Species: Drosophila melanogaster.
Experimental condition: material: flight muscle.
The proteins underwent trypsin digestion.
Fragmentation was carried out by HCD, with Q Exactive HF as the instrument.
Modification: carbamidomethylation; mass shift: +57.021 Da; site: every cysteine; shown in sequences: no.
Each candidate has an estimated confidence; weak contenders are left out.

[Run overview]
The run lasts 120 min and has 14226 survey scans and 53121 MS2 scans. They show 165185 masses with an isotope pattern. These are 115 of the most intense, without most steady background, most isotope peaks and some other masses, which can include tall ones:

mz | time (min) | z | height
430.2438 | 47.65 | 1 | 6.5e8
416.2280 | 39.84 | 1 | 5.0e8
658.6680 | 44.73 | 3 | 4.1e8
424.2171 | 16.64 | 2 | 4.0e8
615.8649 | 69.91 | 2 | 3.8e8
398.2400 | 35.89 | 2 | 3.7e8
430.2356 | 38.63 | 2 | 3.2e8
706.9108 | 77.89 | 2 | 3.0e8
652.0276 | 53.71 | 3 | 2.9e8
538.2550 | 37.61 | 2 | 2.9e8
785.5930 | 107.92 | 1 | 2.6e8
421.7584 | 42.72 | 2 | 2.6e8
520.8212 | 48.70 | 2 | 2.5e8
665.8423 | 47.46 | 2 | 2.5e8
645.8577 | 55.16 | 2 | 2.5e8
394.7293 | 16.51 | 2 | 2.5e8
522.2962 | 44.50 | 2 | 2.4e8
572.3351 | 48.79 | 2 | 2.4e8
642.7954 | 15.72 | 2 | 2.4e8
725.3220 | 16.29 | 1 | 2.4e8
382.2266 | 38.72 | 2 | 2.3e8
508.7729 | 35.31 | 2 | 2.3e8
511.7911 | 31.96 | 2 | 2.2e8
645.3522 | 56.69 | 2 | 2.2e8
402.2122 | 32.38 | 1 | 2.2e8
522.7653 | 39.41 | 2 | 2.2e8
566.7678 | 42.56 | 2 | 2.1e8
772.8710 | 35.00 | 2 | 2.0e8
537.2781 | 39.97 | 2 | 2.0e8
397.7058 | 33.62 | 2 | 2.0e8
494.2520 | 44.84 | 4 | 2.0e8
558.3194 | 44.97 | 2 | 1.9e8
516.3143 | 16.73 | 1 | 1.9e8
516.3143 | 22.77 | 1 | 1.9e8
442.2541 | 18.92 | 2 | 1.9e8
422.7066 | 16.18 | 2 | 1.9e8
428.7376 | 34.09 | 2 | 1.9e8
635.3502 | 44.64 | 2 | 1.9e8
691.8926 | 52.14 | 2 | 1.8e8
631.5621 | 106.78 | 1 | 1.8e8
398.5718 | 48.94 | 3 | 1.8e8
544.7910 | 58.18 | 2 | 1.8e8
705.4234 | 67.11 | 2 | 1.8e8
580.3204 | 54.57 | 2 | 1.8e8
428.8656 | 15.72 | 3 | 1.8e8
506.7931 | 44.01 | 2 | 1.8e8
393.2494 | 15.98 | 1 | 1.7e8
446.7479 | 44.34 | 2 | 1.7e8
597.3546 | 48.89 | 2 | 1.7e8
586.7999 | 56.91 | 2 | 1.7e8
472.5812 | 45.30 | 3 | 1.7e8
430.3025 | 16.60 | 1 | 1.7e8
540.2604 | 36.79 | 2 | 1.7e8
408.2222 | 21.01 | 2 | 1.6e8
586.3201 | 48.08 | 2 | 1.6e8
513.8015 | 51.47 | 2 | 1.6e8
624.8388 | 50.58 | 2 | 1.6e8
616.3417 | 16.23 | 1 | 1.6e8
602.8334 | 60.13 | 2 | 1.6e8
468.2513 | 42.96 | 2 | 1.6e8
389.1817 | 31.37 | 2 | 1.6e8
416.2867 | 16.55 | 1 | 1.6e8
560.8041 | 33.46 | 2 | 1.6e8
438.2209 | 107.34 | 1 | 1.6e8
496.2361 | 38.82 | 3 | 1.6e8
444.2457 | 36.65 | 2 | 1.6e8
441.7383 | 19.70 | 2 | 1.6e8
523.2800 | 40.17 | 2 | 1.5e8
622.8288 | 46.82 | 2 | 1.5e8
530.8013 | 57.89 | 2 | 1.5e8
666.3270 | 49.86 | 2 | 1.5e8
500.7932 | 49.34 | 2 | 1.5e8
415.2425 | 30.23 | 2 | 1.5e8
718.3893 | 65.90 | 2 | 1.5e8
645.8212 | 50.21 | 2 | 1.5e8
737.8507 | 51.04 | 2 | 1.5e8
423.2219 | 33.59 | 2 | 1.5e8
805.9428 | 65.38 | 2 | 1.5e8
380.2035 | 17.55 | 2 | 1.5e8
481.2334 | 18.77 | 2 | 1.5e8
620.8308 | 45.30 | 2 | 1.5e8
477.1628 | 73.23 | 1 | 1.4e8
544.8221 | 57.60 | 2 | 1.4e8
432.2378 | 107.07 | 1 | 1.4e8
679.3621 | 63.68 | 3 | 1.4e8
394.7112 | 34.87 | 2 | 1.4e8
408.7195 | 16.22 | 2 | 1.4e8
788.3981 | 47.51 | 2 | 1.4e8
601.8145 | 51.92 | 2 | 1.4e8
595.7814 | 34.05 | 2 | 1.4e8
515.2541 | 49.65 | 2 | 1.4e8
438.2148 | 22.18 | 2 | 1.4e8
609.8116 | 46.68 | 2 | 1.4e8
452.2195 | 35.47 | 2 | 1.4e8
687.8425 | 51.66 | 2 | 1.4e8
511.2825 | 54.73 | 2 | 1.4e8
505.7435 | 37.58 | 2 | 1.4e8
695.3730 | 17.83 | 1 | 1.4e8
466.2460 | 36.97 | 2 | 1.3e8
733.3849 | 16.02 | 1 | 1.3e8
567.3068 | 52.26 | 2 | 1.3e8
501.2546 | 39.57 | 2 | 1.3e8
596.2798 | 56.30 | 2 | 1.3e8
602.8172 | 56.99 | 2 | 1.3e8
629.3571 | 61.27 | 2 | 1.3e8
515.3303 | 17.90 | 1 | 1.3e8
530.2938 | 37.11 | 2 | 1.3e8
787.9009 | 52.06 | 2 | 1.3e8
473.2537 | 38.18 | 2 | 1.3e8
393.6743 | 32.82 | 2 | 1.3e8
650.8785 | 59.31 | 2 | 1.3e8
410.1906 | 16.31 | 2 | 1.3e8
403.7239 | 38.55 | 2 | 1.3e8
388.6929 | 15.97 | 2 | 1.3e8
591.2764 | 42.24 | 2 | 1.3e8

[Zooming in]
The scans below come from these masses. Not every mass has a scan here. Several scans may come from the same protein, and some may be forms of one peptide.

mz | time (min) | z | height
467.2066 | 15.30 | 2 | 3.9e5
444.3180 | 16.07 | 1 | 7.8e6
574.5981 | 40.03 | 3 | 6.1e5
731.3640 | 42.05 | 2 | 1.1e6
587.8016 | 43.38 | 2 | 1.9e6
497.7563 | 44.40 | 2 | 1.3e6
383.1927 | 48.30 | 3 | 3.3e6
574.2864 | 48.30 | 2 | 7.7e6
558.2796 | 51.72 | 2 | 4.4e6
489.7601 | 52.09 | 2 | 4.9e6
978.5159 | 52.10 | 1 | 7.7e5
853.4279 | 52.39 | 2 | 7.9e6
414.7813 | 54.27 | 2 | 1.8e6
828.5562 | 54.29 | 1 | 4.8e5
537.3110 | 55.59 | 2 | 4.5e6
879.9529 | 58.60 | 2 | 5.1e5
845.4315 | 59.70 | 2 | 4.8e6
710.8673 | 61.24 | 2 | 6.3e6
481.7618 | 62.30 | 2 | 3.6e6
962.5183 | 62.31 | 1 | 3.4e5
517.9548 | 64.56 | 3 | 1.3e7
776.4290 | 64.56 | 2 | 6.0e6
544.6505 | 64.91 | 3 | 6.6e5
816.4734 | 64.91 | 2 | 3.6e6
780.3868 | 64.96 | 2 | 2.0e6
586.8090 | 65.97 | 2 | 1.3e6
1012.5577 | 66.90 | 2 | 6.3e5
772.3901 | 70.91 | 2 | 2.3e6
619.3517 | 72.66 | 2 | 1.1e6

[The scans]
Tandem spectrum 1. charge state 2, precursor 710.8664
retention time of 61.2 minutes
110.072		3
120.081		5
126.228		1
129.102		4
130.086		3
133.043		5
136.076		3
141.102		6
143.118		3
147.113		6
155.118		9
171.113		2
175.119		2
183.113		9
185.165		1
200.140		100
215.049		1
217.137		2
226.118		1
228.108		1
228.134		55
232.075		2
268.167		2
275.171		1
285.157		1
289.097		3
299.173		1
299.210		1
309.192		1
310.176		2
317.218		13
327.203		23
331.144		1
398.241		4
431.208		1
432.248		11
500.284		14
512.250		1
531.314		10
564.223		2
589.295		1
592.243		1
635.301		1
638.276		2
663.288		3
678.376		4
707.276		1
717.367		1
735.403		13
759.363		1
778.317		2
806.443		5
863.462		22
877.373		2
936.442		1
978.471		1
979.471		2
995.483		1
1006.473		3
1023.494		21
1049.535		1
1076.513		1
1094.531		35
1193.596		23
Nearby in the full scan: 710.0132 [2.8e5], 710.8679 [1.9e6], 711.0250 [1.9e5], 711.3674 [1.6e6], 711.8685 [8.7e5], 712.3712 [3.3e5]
Explained peaks:
147.113,y1 +K
317.218,y3 +GL
432.248,y4 +D
531.314,y5 +V
678.376,y6 +F
735.403,y7 +G
806.443,y8 +A
863.462,y9 +G
1023.494,y10 +C
512.250,y10++
1094.531,y11 +A
1193.596,y12 +V
228.134,b2 +NI
327.203,b3 +V
398.241,b4 +A
129.102,y1-H2O
130.086,y1-NH3
1006.473,y10-NH3
1076.513,y11-H2O
309.192,b3-H2O
310.176,b3-NH3
200.140,a2
299.210,a3
143.118,internal VA-CO
171.113,internal VA
232.075,internal AC
289.097,internal ACG
331.144,internal VAC
120.081,imm F
133.043,imm C(cam)
Ranked matches:
#1 NIVACGAGFVDGLK (prob. 0.99)

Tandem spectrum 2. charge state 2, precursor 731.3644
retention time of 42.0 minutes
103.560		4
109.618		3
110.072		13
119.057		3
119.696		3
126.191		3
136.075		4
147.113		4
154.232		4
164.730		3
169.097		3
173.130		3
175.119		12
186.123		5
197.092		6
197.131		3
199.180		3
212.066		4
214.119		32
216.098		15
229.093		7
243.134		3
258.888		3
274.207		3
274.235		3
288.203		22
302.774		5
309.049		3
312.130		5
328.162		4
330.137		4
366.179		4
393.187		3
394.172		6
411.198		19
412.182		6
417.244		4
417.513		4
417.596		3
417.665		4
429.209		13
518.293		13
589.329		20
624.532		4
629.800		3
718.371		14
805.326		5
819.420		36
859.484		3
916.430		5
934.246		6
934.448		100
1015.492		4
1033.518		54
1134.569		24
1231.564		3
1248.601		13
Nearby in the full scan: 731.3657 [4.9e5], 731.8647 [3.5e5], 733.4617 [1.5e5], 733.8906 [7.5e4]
Explained peaks:
175.119,y1 +R
288.203,y2 +I
417.244,y3 +E
518.293,y4 +T
589.329,y5 +A
718.371,y6 +E
819.420,y7 +T
934.448,y8 +D
1033.518,y9 +V
1134.569,y10 +T
1248.601,y11 +N
214.119,b2 +VN
328.162,b3 +N
429.209,b4 +T
916.430,y8-H2O
1231.564,y11-NH3
197.092,b2-NH3
411.198,b4-H2O
412.182,b4-NH3
186.123,a2
216.098,internal NT
229.093,internal NN
243.134,internal EI
Ranked matches:
#1 VNNTVDTEATEIR (prob. 0.99)

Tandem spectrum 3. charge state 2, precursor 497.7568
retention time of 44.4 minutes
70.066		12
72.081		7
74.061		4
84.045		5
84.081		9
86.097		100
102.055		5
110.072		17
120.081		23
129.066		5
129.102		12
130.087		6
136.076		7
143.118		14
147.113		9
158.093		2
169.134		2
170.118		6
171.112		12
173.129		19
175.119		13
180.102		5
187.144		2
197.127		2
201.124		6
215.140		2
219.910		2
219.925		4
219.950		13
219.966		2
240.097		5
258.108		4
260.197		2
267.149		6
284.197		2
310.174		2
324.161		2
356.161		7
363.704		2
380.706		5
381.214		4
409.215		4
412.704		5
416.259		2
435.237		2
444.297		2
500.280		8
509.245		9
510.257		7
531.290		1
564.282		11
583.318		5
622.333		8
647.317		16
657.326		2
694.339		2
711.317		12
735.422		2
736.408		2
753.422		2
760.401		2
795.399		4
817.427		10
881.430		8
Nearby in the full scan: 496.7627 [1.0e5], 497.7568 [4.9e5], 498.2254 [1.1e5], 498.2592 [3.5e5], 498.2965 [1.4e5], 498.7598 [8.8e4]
Explained peaks:
175.119,y1 +R
435.237,y3 +M[+15.9949]I
564.282,y4 +E
711.317,y5 +M[+15.9949]
356.161,y5++
412.704,y6++ +L
881.430,y7 +G
171.112,b2 +LG
284.197,b3 +L
158.093,y1-NH3
500.280,y4-CH4SO
647.317,y5-CH4SO
324.161,y5-CH4SO++
760.401,y6-CH4SO
380.706,y6-CH4SO++
817.427,y7-CH4SO
143.118,a2
84.045,imm E-H2O
86.097,imm L/I
102.055,imm E
Ranked matches:
#1 LGLM[+15.9949]EM[+15.9949]IR (prob. 0.99)

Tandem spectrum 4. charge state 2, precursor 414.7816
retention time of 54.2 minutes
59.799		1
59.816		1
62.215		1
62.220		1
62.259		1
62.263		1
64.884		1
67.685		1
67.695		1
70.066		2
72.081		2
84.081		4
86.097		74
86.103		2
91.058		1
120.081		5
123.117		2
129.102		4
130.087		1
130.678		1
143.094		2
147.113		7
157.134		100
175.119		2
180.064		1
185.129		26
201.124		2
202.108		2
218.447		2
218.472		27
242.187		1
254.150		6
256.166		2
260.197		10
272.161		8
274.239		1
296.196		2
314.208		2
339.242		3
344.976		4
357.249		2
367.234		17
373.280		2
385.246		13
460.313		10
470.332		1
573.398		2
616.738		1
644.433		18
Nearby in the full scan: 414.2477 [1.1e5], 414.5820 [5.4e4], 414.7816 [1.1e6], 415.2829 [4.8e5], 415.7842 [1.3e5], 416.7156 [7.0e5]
Explained peaks:
147.113,y1 +K
260.197,y2 +I
373.280,y3 +L
460.313,y4 +S
573.398,y5 +I
644.433,y6 +A
185.129,b2 +AI
256.166,b3 +A
129.102,y1-H2O
130.087,y1-NH3
242.187,y2-H2O
314.208,y6-NH3++
157.134,a2
201.124,internal IS
254.150,internal AIS-H2O
272.161,internal AIS
385.246,internal IAIS
84.081,imm K-NH3
86.097,imm L/I
Ranked matches:
#1 AIAISLIK (prob. 0.99)

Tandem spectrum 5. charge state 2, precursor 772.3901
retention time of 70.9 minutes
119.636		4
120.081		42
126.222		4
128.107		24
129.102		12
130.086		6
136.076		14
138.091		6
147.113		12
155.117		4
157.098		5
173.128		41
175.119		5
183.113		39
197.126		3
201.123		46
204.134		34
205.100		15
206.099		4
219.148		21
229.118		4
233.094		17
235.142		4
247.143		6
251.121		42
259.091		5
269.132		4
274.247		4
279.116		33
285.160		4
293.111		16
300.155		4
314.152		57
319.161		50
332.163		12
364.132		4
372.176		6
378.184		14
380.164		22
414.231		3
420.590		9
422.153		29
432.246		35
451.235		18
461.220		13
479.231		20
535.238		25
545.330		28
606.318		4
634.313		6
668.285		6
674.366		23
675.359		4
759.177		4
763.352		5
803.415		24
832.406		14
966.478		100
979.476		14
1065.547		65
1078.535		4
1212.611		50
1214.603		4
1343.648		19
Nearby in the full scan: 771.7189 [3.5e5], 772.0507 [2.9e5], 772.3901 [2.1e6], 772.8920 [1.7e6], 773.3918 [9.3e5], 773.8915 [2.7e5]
Explained peaks:
147.113,y1 +K
204.134,y2 +G
319.161,y3 +D
432.246,y4 +I
545.330,y5 +L
674.366,y6 +E
803.415,y7 +E
966.478,y8 +Y
1065.547,y9 +V
1212.611,y10 +F
1343.648,y11 +M
201.123,b2 +VT
332.163,b3 +M
479.231,b4 +F
129.102,y1-H2O
130.086,y1-NH3
414.231,y4-H2O
183.113,b2-H2O
314.152,b3-H2O
461.220,b4-H2O
173.128,a2
451.235,a4
205.100,internal TM-CO
219.148,internal FV-CO
229.118,internal ID
233.094,internal TM
247.143,internal FV
251.121,internal MF-CO
259.091,internal EE
279.116,internal MF
293.111,internal YE
372.176,internal EEL
378.184,internal MFV
380.164,internal TMF
422.153,internal YEE
535.238,internal YEEL
120.081,imm F
136.076,imm Y
Ranked matches:
#1 VTMFVYEELIDGK (prob. 0.99)

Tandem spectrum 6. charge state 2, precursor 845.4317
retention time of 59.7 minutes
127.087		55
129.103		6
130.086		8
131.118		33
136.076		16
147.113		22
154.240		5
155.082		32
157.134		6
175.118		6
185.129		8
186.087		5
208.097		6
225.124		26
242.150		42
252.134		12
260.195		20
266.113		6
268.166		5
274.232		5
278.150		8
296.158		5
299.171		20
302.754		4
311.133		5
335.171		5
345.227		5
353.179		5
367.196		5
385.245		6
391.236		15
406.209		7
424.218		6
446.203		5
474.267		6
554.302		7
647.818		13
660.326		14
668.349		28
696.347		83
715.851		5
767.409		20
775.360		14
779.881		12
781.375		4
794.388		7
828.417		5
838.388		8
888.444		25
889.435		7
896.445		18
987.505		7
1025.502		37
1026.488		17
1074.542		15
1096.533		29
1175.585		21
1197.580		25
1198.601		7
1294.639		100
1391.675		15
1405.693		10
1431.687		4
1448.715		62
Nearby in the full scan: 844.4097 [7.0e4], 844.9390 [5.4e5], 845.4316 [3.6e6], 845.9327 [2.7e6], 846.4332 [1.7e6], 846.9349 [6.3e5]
Explained peaks:
147.113,y1 +K
260.195,y2 +L
391.236,y3 +M
554.302,y4 +Y
668.349,y5 +N
767.409,y6 +V
896.445,y7 +E
1025.502,y8 +E
1096.533,y9 +A
1197.580,y10 +T
1294.639,y11 +P
647.818,y11++
1391.675,y12 +P
696.347,y12++
1448.715,y13 +G
242.150,b2 +LQ
299.171,b3 +G
129.103,y1-H2O
130.086,y1-NH3
1431.687,y13-NH3
715.851,y13-H2O++
779.881,y14-H2O++
225.124,b2-NH3
127.087,internal GP-CO
155.082,internal GP
186.087,internal QG
252.134,internal GPP
278.150,internal PPT-H2O
296.158,internal PPT
353.179,internal GPPT
367.196,internal PPTA
136.076,imm Y
Ranked matches:
#1 LQGPPTAEEVNYMLK (prob. 0.99)

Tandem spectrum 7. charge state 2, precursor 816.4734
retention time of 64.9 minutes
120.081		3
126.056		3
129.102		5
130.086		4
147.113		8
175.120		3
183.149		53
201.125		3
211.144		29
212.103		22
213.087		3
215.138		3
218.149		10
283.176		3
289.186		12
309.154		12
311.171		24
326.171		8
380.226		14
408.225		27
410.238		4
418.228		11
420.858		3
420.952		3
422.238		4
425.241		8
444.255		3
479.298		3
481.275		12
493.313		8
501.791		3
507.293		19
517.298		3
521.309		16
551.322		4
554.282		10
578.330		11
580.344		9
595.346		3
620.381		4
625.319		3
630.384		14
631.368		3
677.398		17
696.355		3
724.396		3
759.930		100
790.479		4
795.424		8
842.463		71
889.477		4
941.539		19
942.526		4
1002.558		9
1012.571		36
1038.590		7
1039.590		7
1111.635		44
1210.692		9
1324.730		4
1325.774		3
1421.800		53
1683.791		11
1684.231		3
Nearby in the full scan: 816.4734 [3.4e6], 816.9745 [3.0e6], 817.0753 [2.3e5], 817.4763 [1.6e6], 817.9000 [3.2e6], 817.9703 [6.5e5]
Explained peaks:
147.113,y1 +K
218.149,y2 +A
289.186,y3 +A
418.228,y4 +E
517.298,y5 +V
630.384,y6 +L
842.463,y8 +PD
941.539,y9 +V
1012.571,y10 +A
1111.635,y11 +V
1210.692,y12 +V
1324.730,y13 +N
1421.800,y14 +P
759.930,y15++ +P
211.144,b2 +LP
422.238,b4 +PN
521.309,b5 +V
620.381,b6 +V
790.479,b8 +AV
1002.558,b10 +PD
129.102,y1-H2O
130.086,y1-NH3
201.125,y2-NH3
183.149,a2
493.313,a5
212.103,internal PN
213.087,internal PD
309.154,internal PPN
311.171,internal PNV
326.171,internal PDL
408.225,internal PPNV
410.238,internal PNVV
425.241,internal VPDL
481.275,internal PNVVA
507.293,internal PPNVV
554.282,internal PDLVE
578.330,internal PPNVVA
580.344,internal PNVVAV
625.319,internal PDLVEA
Ranked matches:
#1 LPPNVVAVPDLVEAAK (prob. 0.99)

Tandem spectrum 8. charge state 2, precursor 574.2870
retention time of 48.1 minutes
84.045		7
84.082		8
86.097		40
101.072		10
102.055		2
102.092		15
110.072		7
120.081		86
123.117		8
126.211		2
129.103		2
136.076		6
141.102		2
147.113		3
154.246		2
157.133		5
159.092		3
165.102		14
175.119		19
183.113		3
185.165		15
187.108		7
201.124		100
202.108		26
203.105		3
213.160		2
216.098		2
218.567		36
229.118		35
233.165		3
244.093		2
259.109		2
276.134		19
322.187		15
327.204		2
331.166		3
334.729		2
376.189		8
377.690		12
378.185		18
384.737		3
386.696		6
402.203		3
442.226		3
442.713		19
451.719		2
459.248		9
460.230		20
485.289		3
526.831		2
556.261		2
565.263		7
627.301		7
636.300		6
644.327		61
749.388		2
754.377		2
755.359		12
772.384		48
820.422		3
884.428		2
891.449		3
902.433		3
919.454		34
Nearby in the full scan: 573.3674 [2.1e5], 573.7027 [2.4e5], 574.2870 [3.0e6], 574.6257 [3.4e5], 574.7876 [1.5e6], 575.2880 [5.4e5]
Explained peaks:
175.119,y1 +R
322.187,y2 +F
459.248,y3 +H
644.327,y5 +AN
772.384,y6 +Q
386.696,y6++
919.454,y7 +F
460.230,y7++
229.118,b2 +DL
376.189,b3 +F
556.261,y4-NH3
627.301,y5-NH3
755.359,y6-NH3
378.185,y6-NH3++
902.433,y7-NH3
451.719,y7-NH3++
201.124,a2
276.134,internal FQ
84.045,imm Q-NH3
86.097,imm L/I
101.072,imm Q
110.072,imm H
120.081,imm F
Ranked matches:
#1 DLFQANHFR (prob. 0.99)

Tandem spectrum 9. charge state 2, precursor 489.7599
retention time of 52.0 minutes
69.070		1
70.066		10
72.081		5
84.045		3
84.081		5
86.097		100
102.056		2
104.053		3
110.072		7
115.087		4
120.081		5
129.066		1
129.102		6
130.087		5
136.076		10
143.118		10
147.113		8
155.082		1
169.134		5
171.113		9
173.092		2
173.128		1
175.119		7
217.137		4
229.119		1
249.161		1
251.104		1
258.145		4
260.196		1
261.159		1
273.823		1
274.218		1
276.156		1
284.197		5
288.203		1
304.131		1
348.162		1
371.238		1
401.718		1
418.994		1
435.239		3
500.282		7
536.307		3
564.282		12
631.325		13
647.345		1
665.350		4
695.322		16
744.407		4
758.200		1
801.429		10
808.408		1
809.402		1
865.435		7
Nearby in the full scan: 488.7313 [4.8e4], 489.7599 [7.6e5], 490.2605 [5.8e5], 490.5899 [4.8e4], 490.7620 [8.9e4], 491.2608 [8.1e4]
Relative to scan 3, this peptide measures about 15.99 Da lighter. Recurring here: that scan's b2, b3, y1, y3 and y4. Shifted by that mass, divided by the ion's charge: scan 3's y5 to 695.322, y5++ to 348.162, y7 to 865.435.
Explained peaks:
175.119,y1 +R
288.203,y2 +I
435.239,y3 +M[+15.9949]
564.282,y4 +E
695.322,y5 +M
348.162,y5++
808.408,y6 +L
865.435,y7 +G
171.113,b2 +LG
284.197,b3 +L
371.238,y3-CH4SO
500.282,y4-CH4SO
631.325,y5-CH4SO
744.407,y6-CH4SO
801.429,y7-CH4SO
143.118,a2
84.045,imm E-H2O
86.097,imm L/I
102.056,imm E
104.053,imm M
Ranked matches:
#1 LGLMEM[+15.9949]IR (prob. 0.99)

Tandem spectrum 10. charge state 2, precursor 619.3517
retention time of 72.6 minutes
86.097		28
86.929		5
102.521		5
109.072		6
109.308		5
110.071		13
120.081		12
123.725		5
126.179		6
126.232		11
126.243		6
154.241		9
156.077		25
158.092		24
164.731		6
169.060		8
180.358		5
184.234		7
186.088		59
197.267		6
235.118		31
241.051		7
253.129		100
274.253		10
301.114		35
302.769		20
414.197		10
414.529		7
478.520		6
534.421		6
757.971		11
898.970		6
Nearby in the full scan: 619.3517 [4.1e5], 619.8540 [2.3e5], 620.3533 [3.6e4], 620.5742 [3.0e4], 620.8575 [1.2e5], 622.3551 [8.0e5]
Explained peaks:
156.077,y1 +H
253.129,y2 +P
186.088,b2 +NA
301.114,b3 +D
414.197,b4 +I
235.118,y2-H2O
169.060,b2-NH3
158.092,a2
86.097,imm L/I
110.071,imm H
120.081,imm F
Ranked matches:
#1 NADILIFVVPH (prob. 0.99)

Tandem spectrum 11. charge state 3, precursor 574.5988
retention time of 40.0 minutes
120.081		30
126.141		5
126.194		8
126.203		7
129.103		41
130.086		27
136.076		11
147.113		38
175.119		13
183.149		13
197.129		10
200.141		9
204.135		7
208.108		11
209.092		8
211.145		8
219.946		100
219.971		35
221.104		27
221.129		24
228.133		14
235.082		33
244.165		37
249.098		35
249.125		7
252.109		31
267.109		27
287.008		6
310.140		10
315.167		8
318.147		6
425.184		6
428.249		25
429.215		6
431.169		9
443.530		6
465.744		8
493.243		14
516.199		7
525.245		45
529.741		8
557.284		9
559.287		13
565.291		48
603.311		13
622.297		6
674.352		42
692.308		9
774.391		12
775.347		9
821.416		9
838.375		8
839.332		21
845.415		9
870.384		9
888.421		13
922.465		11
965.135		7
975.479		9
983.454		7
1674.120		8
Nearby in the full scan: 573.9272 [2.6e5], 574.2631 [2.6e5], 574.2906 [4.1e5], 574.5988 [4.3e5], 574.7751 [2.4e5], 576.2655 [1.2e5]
Explained peaks:
147.113,y1 +K
244.165,y2 +P
428.249,y4 +PS
559.287,y5 +M
975.479,y9
622.297,y11++ +HM
252.109,b2 +NH
431.169,b7++
129.103,y1-H2O
130.086,y1-NH3
235.082,b2-NH3
516.199,b9-H2O++
429.215,internal SIMP
Ranked matches:
#1 NHPEHMDTSIMPSPK at M+1 (prob. 0.99)

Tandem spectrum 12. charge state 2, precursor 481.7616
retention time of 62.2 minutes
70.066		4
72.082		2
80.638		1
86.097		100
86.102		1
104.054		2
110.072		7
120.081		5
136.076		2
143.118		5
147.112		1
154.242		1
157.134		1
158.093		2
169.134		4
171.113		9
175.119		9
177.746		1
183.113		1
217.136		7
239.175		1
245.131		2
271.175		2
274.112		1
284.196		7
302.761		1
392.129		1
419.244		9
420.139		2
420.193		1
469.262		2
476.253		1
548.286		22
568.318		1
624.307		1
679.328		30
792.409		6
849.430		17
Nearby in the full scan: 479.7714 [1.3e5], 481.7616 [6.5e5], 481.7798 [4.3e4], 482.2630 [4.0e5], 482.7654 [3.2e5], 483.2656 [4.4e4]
Relative to scan 9, the neutral mass is about 16.00 Da lighter. Recurring here: scan 9's b2, b3 and y1. Shifted by that mass: that scan's y3 to 419.244, y4 to 548.286, y5 to 679.328, y6 to 792.409, y7 to 849.430.
Explained peaks:
175.119,y1 +R
419.244,y3 +MI
548.286,y4 +E
679.328,y5 +M
792.409,y6 +L
849.430,y7 +G
171.113,b2 +LG
284.196,b3 +L
158.093,y1-NH3
271.175,y2-NH3
143.118,a2
217.136,internal LM-CO
245.131,internal LM
392.129,internal MEM
86.097,imm L/I
104.054,imm M
Ranked matches:
#1 LGLMEMIR (prob. 0.99)

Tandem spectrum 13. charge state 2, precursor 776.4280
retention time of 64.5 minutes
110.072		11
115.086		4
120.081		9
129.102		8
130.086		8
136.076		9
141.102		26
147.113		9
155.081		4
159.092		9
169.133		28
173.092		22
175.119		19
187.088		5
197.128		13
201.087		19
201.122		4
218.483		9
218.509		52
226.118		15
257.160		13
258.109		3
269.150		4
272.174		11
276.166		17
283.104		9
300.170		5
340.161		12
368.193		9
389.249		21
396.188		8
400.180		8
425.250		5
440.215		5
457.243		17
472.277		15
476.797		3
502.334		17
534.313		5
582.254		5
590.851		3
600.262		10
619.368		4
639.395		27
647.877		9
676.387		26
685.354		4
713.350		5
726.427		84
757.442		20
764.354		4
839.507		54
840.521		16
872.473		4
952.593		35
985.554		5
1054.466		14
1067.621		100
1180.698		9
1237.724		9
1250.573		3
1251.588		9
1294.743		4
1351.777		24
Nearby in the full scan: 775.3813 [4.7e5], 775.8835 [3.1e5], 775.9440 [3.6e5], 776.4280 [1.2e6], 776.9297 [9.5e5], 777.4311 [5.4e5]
Explained peaks:
175.119,y1 +R
276.166,y2 +T
389.249,y3 +I
502.334,y4 +I
639.395,y5 +H
726.427,y6 +S
839.507,y7 +I
952.593,y8 +L
476.797,y8++
1067.621,y9 +D
534.313,y9++
1180.698,y10 +I
590.851,y10++
1237.724,y11 +G
619.368,y11++
1294.743,y12 +G
647.877,y12++
1351.777,y13 +G
676.387,y13++
201.087,b2 +AE
258.109,b3 +G
600.262,b7
713.350,b8 +L
582.254,b7-H2O
173.092,a2
685.354,a8
201.122,internal IS
110.072,imm H
Ranked matches:
#1 AEGGGIDLISHIITR (prob. 0.99)

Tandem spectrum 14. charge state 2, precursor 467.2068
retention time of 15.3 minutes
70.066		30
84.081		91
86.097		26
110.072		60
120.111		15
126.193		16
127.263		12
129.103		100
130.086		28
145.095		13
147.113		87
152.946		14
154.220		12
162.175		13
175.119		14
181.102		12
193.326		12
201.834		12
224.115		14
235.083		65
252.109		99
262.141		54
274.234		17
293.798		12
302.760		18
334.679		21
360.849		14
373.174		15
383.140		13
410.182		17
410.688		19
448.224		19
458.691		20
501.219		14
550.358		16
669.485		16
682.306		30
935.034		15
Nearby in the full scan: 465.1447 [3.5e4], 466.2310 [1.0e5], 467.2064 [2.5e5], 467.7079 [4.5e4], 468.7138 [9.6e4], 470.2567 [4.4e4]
Explained peaks:
147.113,y1 +K
262.141,y2 +D
682.306,y5 +YQE
410.182,y6++ +H
252.109,b2 +NH
129.103,y1-H2O
130.086,y1-NH3
373.174,y3-H2O
235.083,b2-NH3
224.115,a2
458.691,p-NH3++
84.081,imm K-NH3
110.072,imm H
Ranked matches:
#1 NHYQEDK (prob. 0.65)

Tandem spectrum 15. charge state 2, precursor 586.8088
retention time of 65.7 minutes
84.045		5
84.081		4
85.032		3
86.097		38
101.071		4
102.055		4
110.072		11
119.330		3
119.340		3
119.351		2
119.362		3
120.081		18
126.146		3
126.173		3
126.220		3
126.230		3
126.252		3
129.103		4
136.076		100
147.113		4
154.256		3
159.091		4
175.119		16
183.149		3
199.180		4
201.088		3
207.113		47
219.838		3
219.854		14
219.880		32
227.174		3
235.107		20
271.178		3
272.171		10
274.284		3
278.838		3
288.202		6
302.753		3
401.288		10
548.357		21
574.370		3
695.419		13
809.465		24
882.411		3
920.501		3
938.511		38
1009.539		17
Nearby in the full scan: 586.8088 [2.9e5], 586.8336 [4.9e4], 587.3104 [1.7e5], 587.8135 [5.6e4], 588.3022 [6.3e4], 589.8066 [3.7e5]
Explained peaks:
175.119,y1 +R
288.202,y2 +L
401.288,y3 +L
548.357,y4 +F
695.419,y5 +F
809.465,y6 +N
938.511,y7 +E
1009.539,y8 +A
235.107,b2 +YA
271.178,y2-NH3
920.501,y7-H2O
207.113,a2
199.180,internal LL-CO
201.088,internal AE
227.174,internal LL
84.045,imm E-H2O
86.097,imm L/I
102.055,imm E
120.081,imm F
136.076,imm Y
Ranked matches:
#1 YAENFFLLR (prob. 0.99)

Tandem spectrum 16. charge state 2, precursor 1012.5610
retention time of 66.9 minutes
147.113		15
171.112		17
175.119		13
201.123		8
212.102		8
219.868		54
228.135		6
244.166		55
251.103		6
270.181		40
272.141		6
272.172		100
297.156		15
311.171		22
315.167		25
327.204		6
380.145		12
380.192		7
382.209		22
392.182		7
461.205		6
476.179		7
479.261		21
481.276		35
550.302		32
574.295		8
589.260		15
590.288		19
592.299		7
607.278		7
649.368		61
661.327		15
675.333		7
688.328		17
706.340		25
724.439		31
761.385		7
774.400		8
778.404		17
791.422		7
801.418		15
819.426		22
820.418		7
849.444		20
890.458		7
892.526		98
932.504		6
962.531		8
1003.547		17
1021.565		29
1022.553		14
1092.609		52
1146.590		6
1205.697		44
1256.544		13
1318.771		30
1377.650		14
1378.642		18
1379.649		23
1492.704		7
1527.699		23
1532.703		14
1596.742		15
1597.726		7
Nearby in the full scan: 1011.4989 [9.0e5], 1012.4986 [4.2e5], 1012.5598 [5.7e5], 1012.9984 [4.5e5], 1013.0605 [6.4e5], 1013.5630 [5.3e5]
Explained peaks:
147.113,y1 +K
244.166,y2 +P
724.439,y7
892.526,y9 +PA
1021.565,y10 +E
1092.609,y11 +A
1205.697,y12 +L
1318.771,y13 +I
228.135,b3 +GGL
315.167,b4 +S
607.278,b6 +YE
706.340,b7 +V
819.426,b8 +I
932.504,b9 +L
1003.547,b10 +A
297.156,b4-H2O
589.260,b6-H2O
688.328,b7-H2O
801.418,b8-H2O
171.112,internal GL
201.123,internal LS
212.102,internal PN
251.103,internal SY
270.181,internal VAV
311.171,internal PNV
380.145,internal SYE
380.192,internal PAPN
382.209,internal APNV
392.182,internal YEV
479.261,internal PAPNV
481.276,internal PNVAV
550.302,internal PAPNVA
Ranked matches:
#1 GGLSYEVILAEPAPNVAVPK (prob. 0.99)

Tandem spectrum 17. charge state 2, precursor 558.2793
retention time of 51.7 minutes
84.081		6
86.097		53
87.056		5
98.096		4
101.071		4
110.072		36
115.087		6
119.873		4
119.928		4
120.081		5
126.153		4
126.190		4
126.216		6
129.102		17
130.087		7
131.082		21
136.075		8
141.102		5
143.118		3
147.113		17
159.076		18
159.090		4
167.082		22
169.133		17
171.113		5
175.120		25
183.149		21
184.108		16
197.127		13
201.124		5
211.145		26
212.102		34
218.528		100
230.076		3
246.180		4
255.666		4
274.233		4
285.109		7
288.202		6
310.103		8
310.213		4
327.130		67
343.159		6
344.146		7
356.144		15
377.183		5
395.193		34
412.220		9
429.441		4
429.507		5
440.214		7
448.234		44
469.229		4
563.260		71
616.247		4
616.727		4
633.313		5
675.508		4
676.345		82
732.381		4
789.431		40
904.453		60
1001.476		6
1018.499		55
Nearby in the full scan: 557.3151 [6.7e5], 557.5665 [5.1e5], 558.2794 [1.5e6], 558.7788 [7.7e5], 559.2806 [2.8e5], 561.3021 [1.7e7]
Explained peaks:
175.120,y1 +R
288.202,y2 +I
448.234,y3 +C
563.260,y4 +D
676.345,y5 +I
789.431,y6 +L
904.453,y7 +D
1018.499,y8 +N
212.102,b2 +PN
327.130,b3 +D
440.214,b4 +L
1001.476,y8-NH3
310.103,b3-NH3
184.108,a2
412.220,a4
230.076,internal ND
343.159,internal NDL
86.097,imm L/I
87.056,imm N
Ranked matches:
#1 PNDLIDCIR (prob. 0.99)

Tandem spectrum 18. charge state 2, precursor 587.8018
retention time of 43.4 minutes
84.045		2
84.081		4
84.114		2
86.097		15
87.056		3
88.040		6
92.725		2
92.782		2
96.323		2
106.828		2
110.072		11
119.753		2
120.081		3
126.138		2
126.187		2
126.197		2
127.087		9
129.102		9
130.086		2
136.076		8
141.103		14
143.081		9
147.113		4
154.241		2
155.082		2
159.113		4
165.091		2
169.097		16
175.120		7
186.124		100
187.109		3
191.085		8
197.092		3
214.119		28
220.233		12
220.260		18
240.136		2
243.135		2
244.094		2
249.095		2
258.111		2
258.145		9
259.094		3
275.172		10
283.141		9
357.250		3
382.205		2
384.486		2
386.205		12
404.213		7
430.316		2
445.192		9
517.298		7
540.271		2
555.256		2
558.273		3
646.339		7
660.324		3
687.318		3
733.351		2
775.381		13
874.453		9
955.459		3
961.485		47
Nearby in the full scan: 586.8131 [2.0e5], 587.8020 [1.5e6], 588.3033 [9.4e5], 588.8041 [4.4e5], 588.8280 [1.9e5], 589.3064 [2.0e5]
Explained peaks:
147.113,y1 +K
275.172,y2 +Q
404.213,y3 +E
517.298,y4 +I
646.339,y5 +E
775.381,y6 +E
874.453,y7 +V
961.485,y8 +S
214.119,b2 +NV
129.102,y1-H2O
130.086,y1-NH3
258.145,y2-NH3
386.205,y3-H2O
197.092,b2-NH3
283.141,b3-H2O
382.205,b4-H2O
87.056,a1
186.124,a2
159.113,internal VS-CO
169.097,internal VS-H2O
187.109,internal VS
243.135,internal EI
258.111,internal EQ
259.094,internal EE
445.192,internal SVEE
84.045,imm E-H2O
84.081,imm K-NH3
86.097,imm L/I
Ranked matches:
#1 NVSVEEIEQK (prob. 0.99)

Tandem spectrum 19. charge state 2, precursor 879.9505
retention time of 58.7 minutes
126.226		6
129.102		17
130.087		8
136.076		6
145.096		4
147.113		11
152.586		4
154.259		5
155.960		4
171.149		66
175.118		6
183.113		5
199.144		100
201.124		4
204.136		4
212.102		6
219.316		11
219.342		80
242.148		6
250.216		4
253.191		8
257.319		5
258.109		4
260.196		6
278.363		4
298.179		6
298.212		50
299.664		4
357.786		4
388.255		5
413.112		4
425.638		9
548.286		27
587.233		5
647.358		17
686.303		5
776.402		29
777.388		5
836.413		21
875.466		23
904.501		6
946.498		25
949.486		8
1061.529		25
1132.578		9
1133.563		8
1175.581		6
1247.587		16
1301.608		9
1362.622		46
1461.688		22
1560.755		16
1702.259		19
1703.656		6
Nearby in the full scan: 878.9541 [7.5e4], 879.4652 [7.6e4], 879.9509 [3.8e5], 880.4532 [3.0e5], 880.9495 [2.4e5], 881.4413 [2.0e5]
Explained peaks:
147.113,y1 +K
260.196,y2 +L
388.255,y4 +GA
548.286,y5 +C
647.358,y6 +V
776.402,y7 +E
875.466,y8 +V
946.498,y9 +A
1061.529,y10 +D
1132.578,y11 +A
1247.587,y12 +D
1362.622,y13 +D
1461.688,y14 +V
1560.755,y15 +V
199.144,b2 +VV
298.212,b3 +V
129.102,y1-H2O
130.087,y1-NH3
171.149,a2
242.148,internal GAL
258.109,internal ADA
Ranked matches:
#1 VVVVDDADAVEVCGALK (prob. 0.99)

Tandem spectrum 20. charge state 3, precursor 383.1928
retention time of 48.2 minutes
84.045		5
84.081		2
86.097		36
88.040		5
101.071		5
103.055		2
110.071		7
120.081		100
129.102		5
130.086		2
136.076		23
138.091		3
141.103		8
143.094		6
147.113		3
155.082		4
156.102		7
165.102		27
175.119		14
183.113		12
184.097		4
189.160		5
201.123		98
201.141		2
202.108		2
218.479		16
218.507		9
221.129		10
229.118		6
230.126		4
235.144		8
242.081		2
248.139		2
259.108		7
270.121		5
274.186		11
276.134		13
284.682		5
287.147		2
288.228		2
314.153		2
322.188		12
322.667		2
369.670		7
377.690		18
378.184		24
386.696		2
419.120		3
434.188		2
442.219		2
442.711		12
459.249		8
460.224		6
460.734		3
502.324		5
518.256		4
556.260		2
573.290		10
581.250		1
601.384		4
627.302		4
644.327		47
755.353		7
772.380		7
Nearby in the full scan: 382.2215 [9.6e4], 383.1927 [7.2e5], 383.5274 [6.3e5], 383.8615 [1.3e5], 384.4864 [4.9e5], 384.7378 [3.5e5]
The same neutral mass as scan 8, in a different charge state and at about the same time. Shared peaks include that scan's b2, y1, y2, y3, y5, y6, y6++ and y7++.
Explained peaks:
175.119,y1 +R
322.188,y2 +F
459.249,y3 +H
230.126,y3++
573.290,y4 +N
287.147,y4++
644.327,y5 +A
322.667,y5++
772.380,y6 +Q
386.696,y6++
460.224,y7++ +F
229.118,b2 +DL
442.219,y3-NH3
556.260,y4-NH3
627.302,y5-NH3
314.153,y5-NH3++
755.353,y6-NH3
378.184,y6-NH3++
88.040,a1
201.123,a2
248.139,internal FQ-CO
276.134,internal FQ
84.045,imm Q-NH3
86.097,imm L/I
101.071,imm Q
110.071,imm H
120.081,imm F
Ranked matches:
#1 DLFQANHFR (prob. 0.99)

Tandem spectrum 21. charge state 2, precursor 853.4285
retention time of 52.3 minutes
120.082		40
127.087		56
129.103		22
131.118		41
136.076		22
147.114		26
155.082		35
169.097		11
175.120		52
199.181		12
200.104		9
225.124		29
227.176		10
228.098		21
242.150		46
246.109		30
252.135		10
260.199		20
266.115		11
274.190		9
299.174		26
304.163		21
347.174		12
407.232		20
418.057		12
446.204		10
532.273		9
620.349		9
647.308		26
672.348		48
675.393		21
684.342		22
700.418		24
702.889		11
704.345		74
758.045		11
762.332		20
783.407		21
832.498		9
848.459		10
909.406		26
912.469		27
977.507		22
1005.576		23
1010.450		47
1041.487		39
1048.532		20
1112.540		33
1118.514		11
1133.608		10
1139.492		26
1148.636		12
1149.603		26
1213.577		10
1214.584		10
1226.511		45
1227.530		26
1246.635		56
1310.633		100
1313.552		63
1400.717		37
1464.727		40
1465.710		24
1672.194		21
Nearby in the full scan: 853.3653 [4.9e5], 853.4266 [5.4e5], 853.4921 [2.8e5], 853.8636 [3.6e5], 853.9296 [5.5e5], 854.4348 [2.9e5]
Compared with scan 6, the neutral mass is about 15.99 Da heavier. The peaks in common include that scan's b2, b3, y1 and y2. Moved by the same mass: that scan's y3 to 407.232, y5 to 684.342, y6 to 783.407, y8 to 1041.487, y9 to 1112.540.
Explained peaks:
147.114,y1 +K
260.199,y2 +L
407.232,y3 +M[+15.9949]
684.342,y5 +NY
783.407,y6 +V
1041.487,y8 +EE
1112.540,y9 +A
1213.577,y10 +T
1310.633,y11 +P
704.345,y12++ +P
1464.727,y13 +G
242.150,b2 +LQ
299.174,b3 +G
129.103,y1-H2O
1048.532,y9-CH4SO
1246.635,y11-CH4SO
647.308,y11-NH3++
672.348,y12-CH4SO++
1400.717,y13-CH4SO
225.124,b2-NH3
252.135,internal GPP
136.076,imm Y
1214.584,y10 13C
Ranked matches:
#1 LQGPPTAEEVNYM[+15.9949]LK (prob. 0.99)

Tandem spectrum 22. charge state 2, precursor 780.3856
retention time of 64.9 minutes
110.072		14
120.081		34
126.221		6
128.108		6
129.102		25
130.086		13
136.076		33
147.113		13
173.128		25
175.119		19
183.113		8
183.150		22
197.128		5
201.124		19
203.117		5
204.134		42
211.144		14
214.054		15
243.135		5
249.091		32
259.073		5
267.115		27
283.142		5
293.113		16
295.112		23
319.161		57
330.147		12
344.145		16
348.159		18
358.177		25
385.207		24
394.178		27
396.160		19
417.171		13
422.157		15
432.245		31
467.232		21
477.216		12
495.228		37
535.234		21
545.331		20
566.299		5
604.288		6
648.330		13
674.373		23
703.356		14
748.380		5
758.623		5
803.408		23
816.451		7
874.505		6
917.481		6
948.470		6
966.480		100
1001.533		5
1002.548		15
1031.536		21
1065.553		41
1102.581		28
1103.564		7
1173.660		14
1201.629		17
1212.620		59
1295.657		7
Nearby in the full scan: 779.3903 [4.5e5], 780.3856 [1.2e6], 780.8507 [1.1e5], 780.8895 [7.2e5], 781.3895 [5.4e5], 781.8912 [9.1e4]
Compared with scan 5, the neutral mass is about 15.99 Da heavier. Recurring here: scan 5's y3, y4, y5, y6, y7, y8, y9 and y10. Moved by the same mass: that scan's b3 to 348.159, b4 to 495.228.
Explained peaks:
147.113,y1 +K
204.134,y2 +G
319.161,y3 +D
432.245,y4 +I
545.331,y5 +L
674.373,y6 +E
803.408,y7 +E
966.480,y8 +Y
1065.553,y9 +V
1212.620,y10 +F
201.124,b2 +VT
348.159,b3 +M[+15.9949]
495.228,b4 +F
129.102,y1-H2O
130.086,y1-NH3
948.470,y8-H2O
1295.657,y11-CH4SO
183.113,b2-H2O
330.147,b3-H2O
477.216,b4-H2O
173.128,a2
467.232,a4
243.135,internal EL
249.091,internal TM[+15.9949]
267.115,internal M[+15.9949]F-CO
293.113,internal YE
295.112,internal M[+15.9949]F
394.178,internal M[+15.9949]FV
396.160,internal TM[+15.9949]F
422.157,internal YEE
120.081,imm F
136.076,imm Y
Ranked matches:
#1 VTM[+15.9949]FVYEELIDGK (prob. 0.99)

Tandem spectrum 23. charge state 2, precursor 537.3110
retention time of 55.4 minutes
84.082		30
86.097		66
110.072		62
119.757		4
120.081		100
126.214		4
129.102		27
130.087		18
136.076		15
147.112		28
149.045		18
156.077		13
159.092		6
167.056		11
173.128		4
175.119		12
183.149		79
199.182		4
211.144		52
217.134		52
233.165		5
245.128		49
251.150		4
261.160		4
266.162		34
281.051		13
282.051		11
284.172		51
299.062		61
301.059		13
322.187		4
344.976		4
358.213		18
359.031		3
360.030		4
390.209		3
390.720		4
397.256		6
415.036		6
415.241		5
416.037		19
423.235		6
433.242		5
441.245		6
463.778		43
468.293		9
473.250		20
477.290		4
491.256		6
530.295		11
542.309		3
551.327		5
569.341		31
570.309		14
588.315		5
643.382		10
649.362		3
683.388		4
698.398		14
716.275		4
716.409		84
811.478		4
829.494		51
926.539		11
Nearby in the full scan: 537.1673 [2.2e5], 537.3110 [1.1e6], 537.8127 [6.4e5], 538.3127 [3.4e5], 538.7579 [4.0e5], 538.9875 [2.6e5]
Explained peaks:
147.112,y1 +K
284.172,y2 +H
397.256,y3 +I
468.293,y4 +A
569.341,y5 +T
716.409,y6 +F
829.494,y7 +L
926.539,y8 +P
463.778,y8++
245.128,b2 +FP
358.213,b3 +L
129.102,y1-H2O
130.087,y1-NH3
266.162,y2-H2O
551.327,y5-H2O
698.398,y6-H2O
811.478,y7-H2O
588.315,b5-H2O
217.134,a2
183.149,internal PL-CO
211.144,internal PL
233.165,internal LF-CO
251.150,internal IH
261.160,internal LF
322.187,internal AIH
423.235,internal TAIH
433.242,internal LFTA
530.295,internal PLFTA
643.382,internal PLFTAI
84.082,imm K-NH3
86.097,imm L/I
110.072,imm H
120.081,imm F
Ranked matches:
#1 FPLFTAIHK (prob. 0.99)

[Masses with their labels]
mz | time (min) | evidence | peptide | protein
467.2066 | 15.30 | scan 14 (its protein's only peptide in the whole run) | NHYQEDK (uncertain) | GH02741p1 (B7YZN8), if the peptide is right (rests on one peptide)
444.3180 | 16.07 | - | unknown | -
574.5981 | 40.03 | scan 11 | NHPEHMDTSIMPSPK at M+1 | Gpdh1
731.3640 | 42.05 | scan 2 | VNNTVDTEATEIR | stai
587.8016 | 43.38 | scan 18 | NVSVEEIEQK | stai
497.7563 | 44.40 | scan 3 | LGLM[+15.9949]EM[+15.9949]IR | Gpdh1
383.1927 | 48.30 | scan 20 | DLFQANHFR | Gpdh1
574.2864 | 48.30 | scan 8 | DLFQANHFR | Gpdh1
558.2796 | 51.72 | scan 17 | PNDLIDCIR | Gpdh1
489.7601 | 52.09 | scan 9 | LGLMEM[+15.9949]IR | Gpdh1
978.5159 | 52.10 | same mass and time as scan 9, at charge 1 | LGLMEM[+15.9949]IR | Gpdh1
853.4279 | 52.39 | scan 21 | LQGPPTAEEVNYM[+15.9949]LK | Gpdh1
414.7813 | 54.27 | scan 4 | AIAISLIK | Gpdh1
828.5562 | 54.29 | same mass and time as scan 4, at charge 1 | AIAISLIK | Gpdh1
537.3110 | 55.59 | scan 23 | FPLFTAIHK | Gpdh1
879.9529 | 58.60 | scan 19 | VVVVDDADAVEVCGALK | Gpdh1
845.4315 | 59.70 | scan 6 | LQGPPTAEEVNYMLK | Gpdh1
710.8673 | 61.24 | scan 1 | NIVACGAGFVDGLK | Gpdh1
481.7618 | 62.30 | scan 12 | LGLMEMIR | Gpdh1
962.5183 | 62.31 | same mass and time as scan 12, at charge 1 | LGLMEMIR | Gpdh1
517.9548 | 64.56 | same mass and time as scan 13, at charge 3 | AEGGGIDLISHIITR | Gpdh1
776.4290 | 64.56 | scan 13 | AEGGGIDLISHIITR | Gpdh1
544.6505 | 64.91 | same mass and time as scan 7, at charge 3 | LPPNVVAVPDLVEAAK | Gpdh1
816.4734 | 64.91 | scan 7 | LPPNVVAVPDLVEAAK | Gpdh1
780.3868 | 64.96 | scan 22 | VTM[+15.9949]FVYEELIDGK | Gpdh1
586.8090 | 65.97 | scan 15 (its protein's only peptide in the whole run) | YAENFFLLR | Pp1alpha-96A (rests on one peptide)
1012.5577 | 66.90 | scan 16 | GGLSYEVILAEPAPNVAVPK | stai
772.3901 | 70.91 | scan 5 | VTMFVYEELIDGK | Gpdh1
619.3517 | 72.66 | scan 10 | NADILIFVVPH | Gpdh1

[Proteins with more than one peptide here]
- Scans 1, 3, 4, 5, 6, 7, 8, 9, 10, 11, 12, 13, 17, 19, 20, 21, 22 and 23: 13 peptides of Glycerol-3-phosphate dehydrogenase [NAD(+)], cytoplasmic (Gpdh1, P13706). These scans cover residues 37-49, 70-96, 114-121, 126-140, 181-220, 232-239, 298-312, 320-328 and 336-359 of its 363 residues.
- Scans 2, 16 and 18: 3 peptides of RH02809p (stai, Q9GQR5). These scans cover residues 2-14, 21-40 and 48-57 of its 257 residues.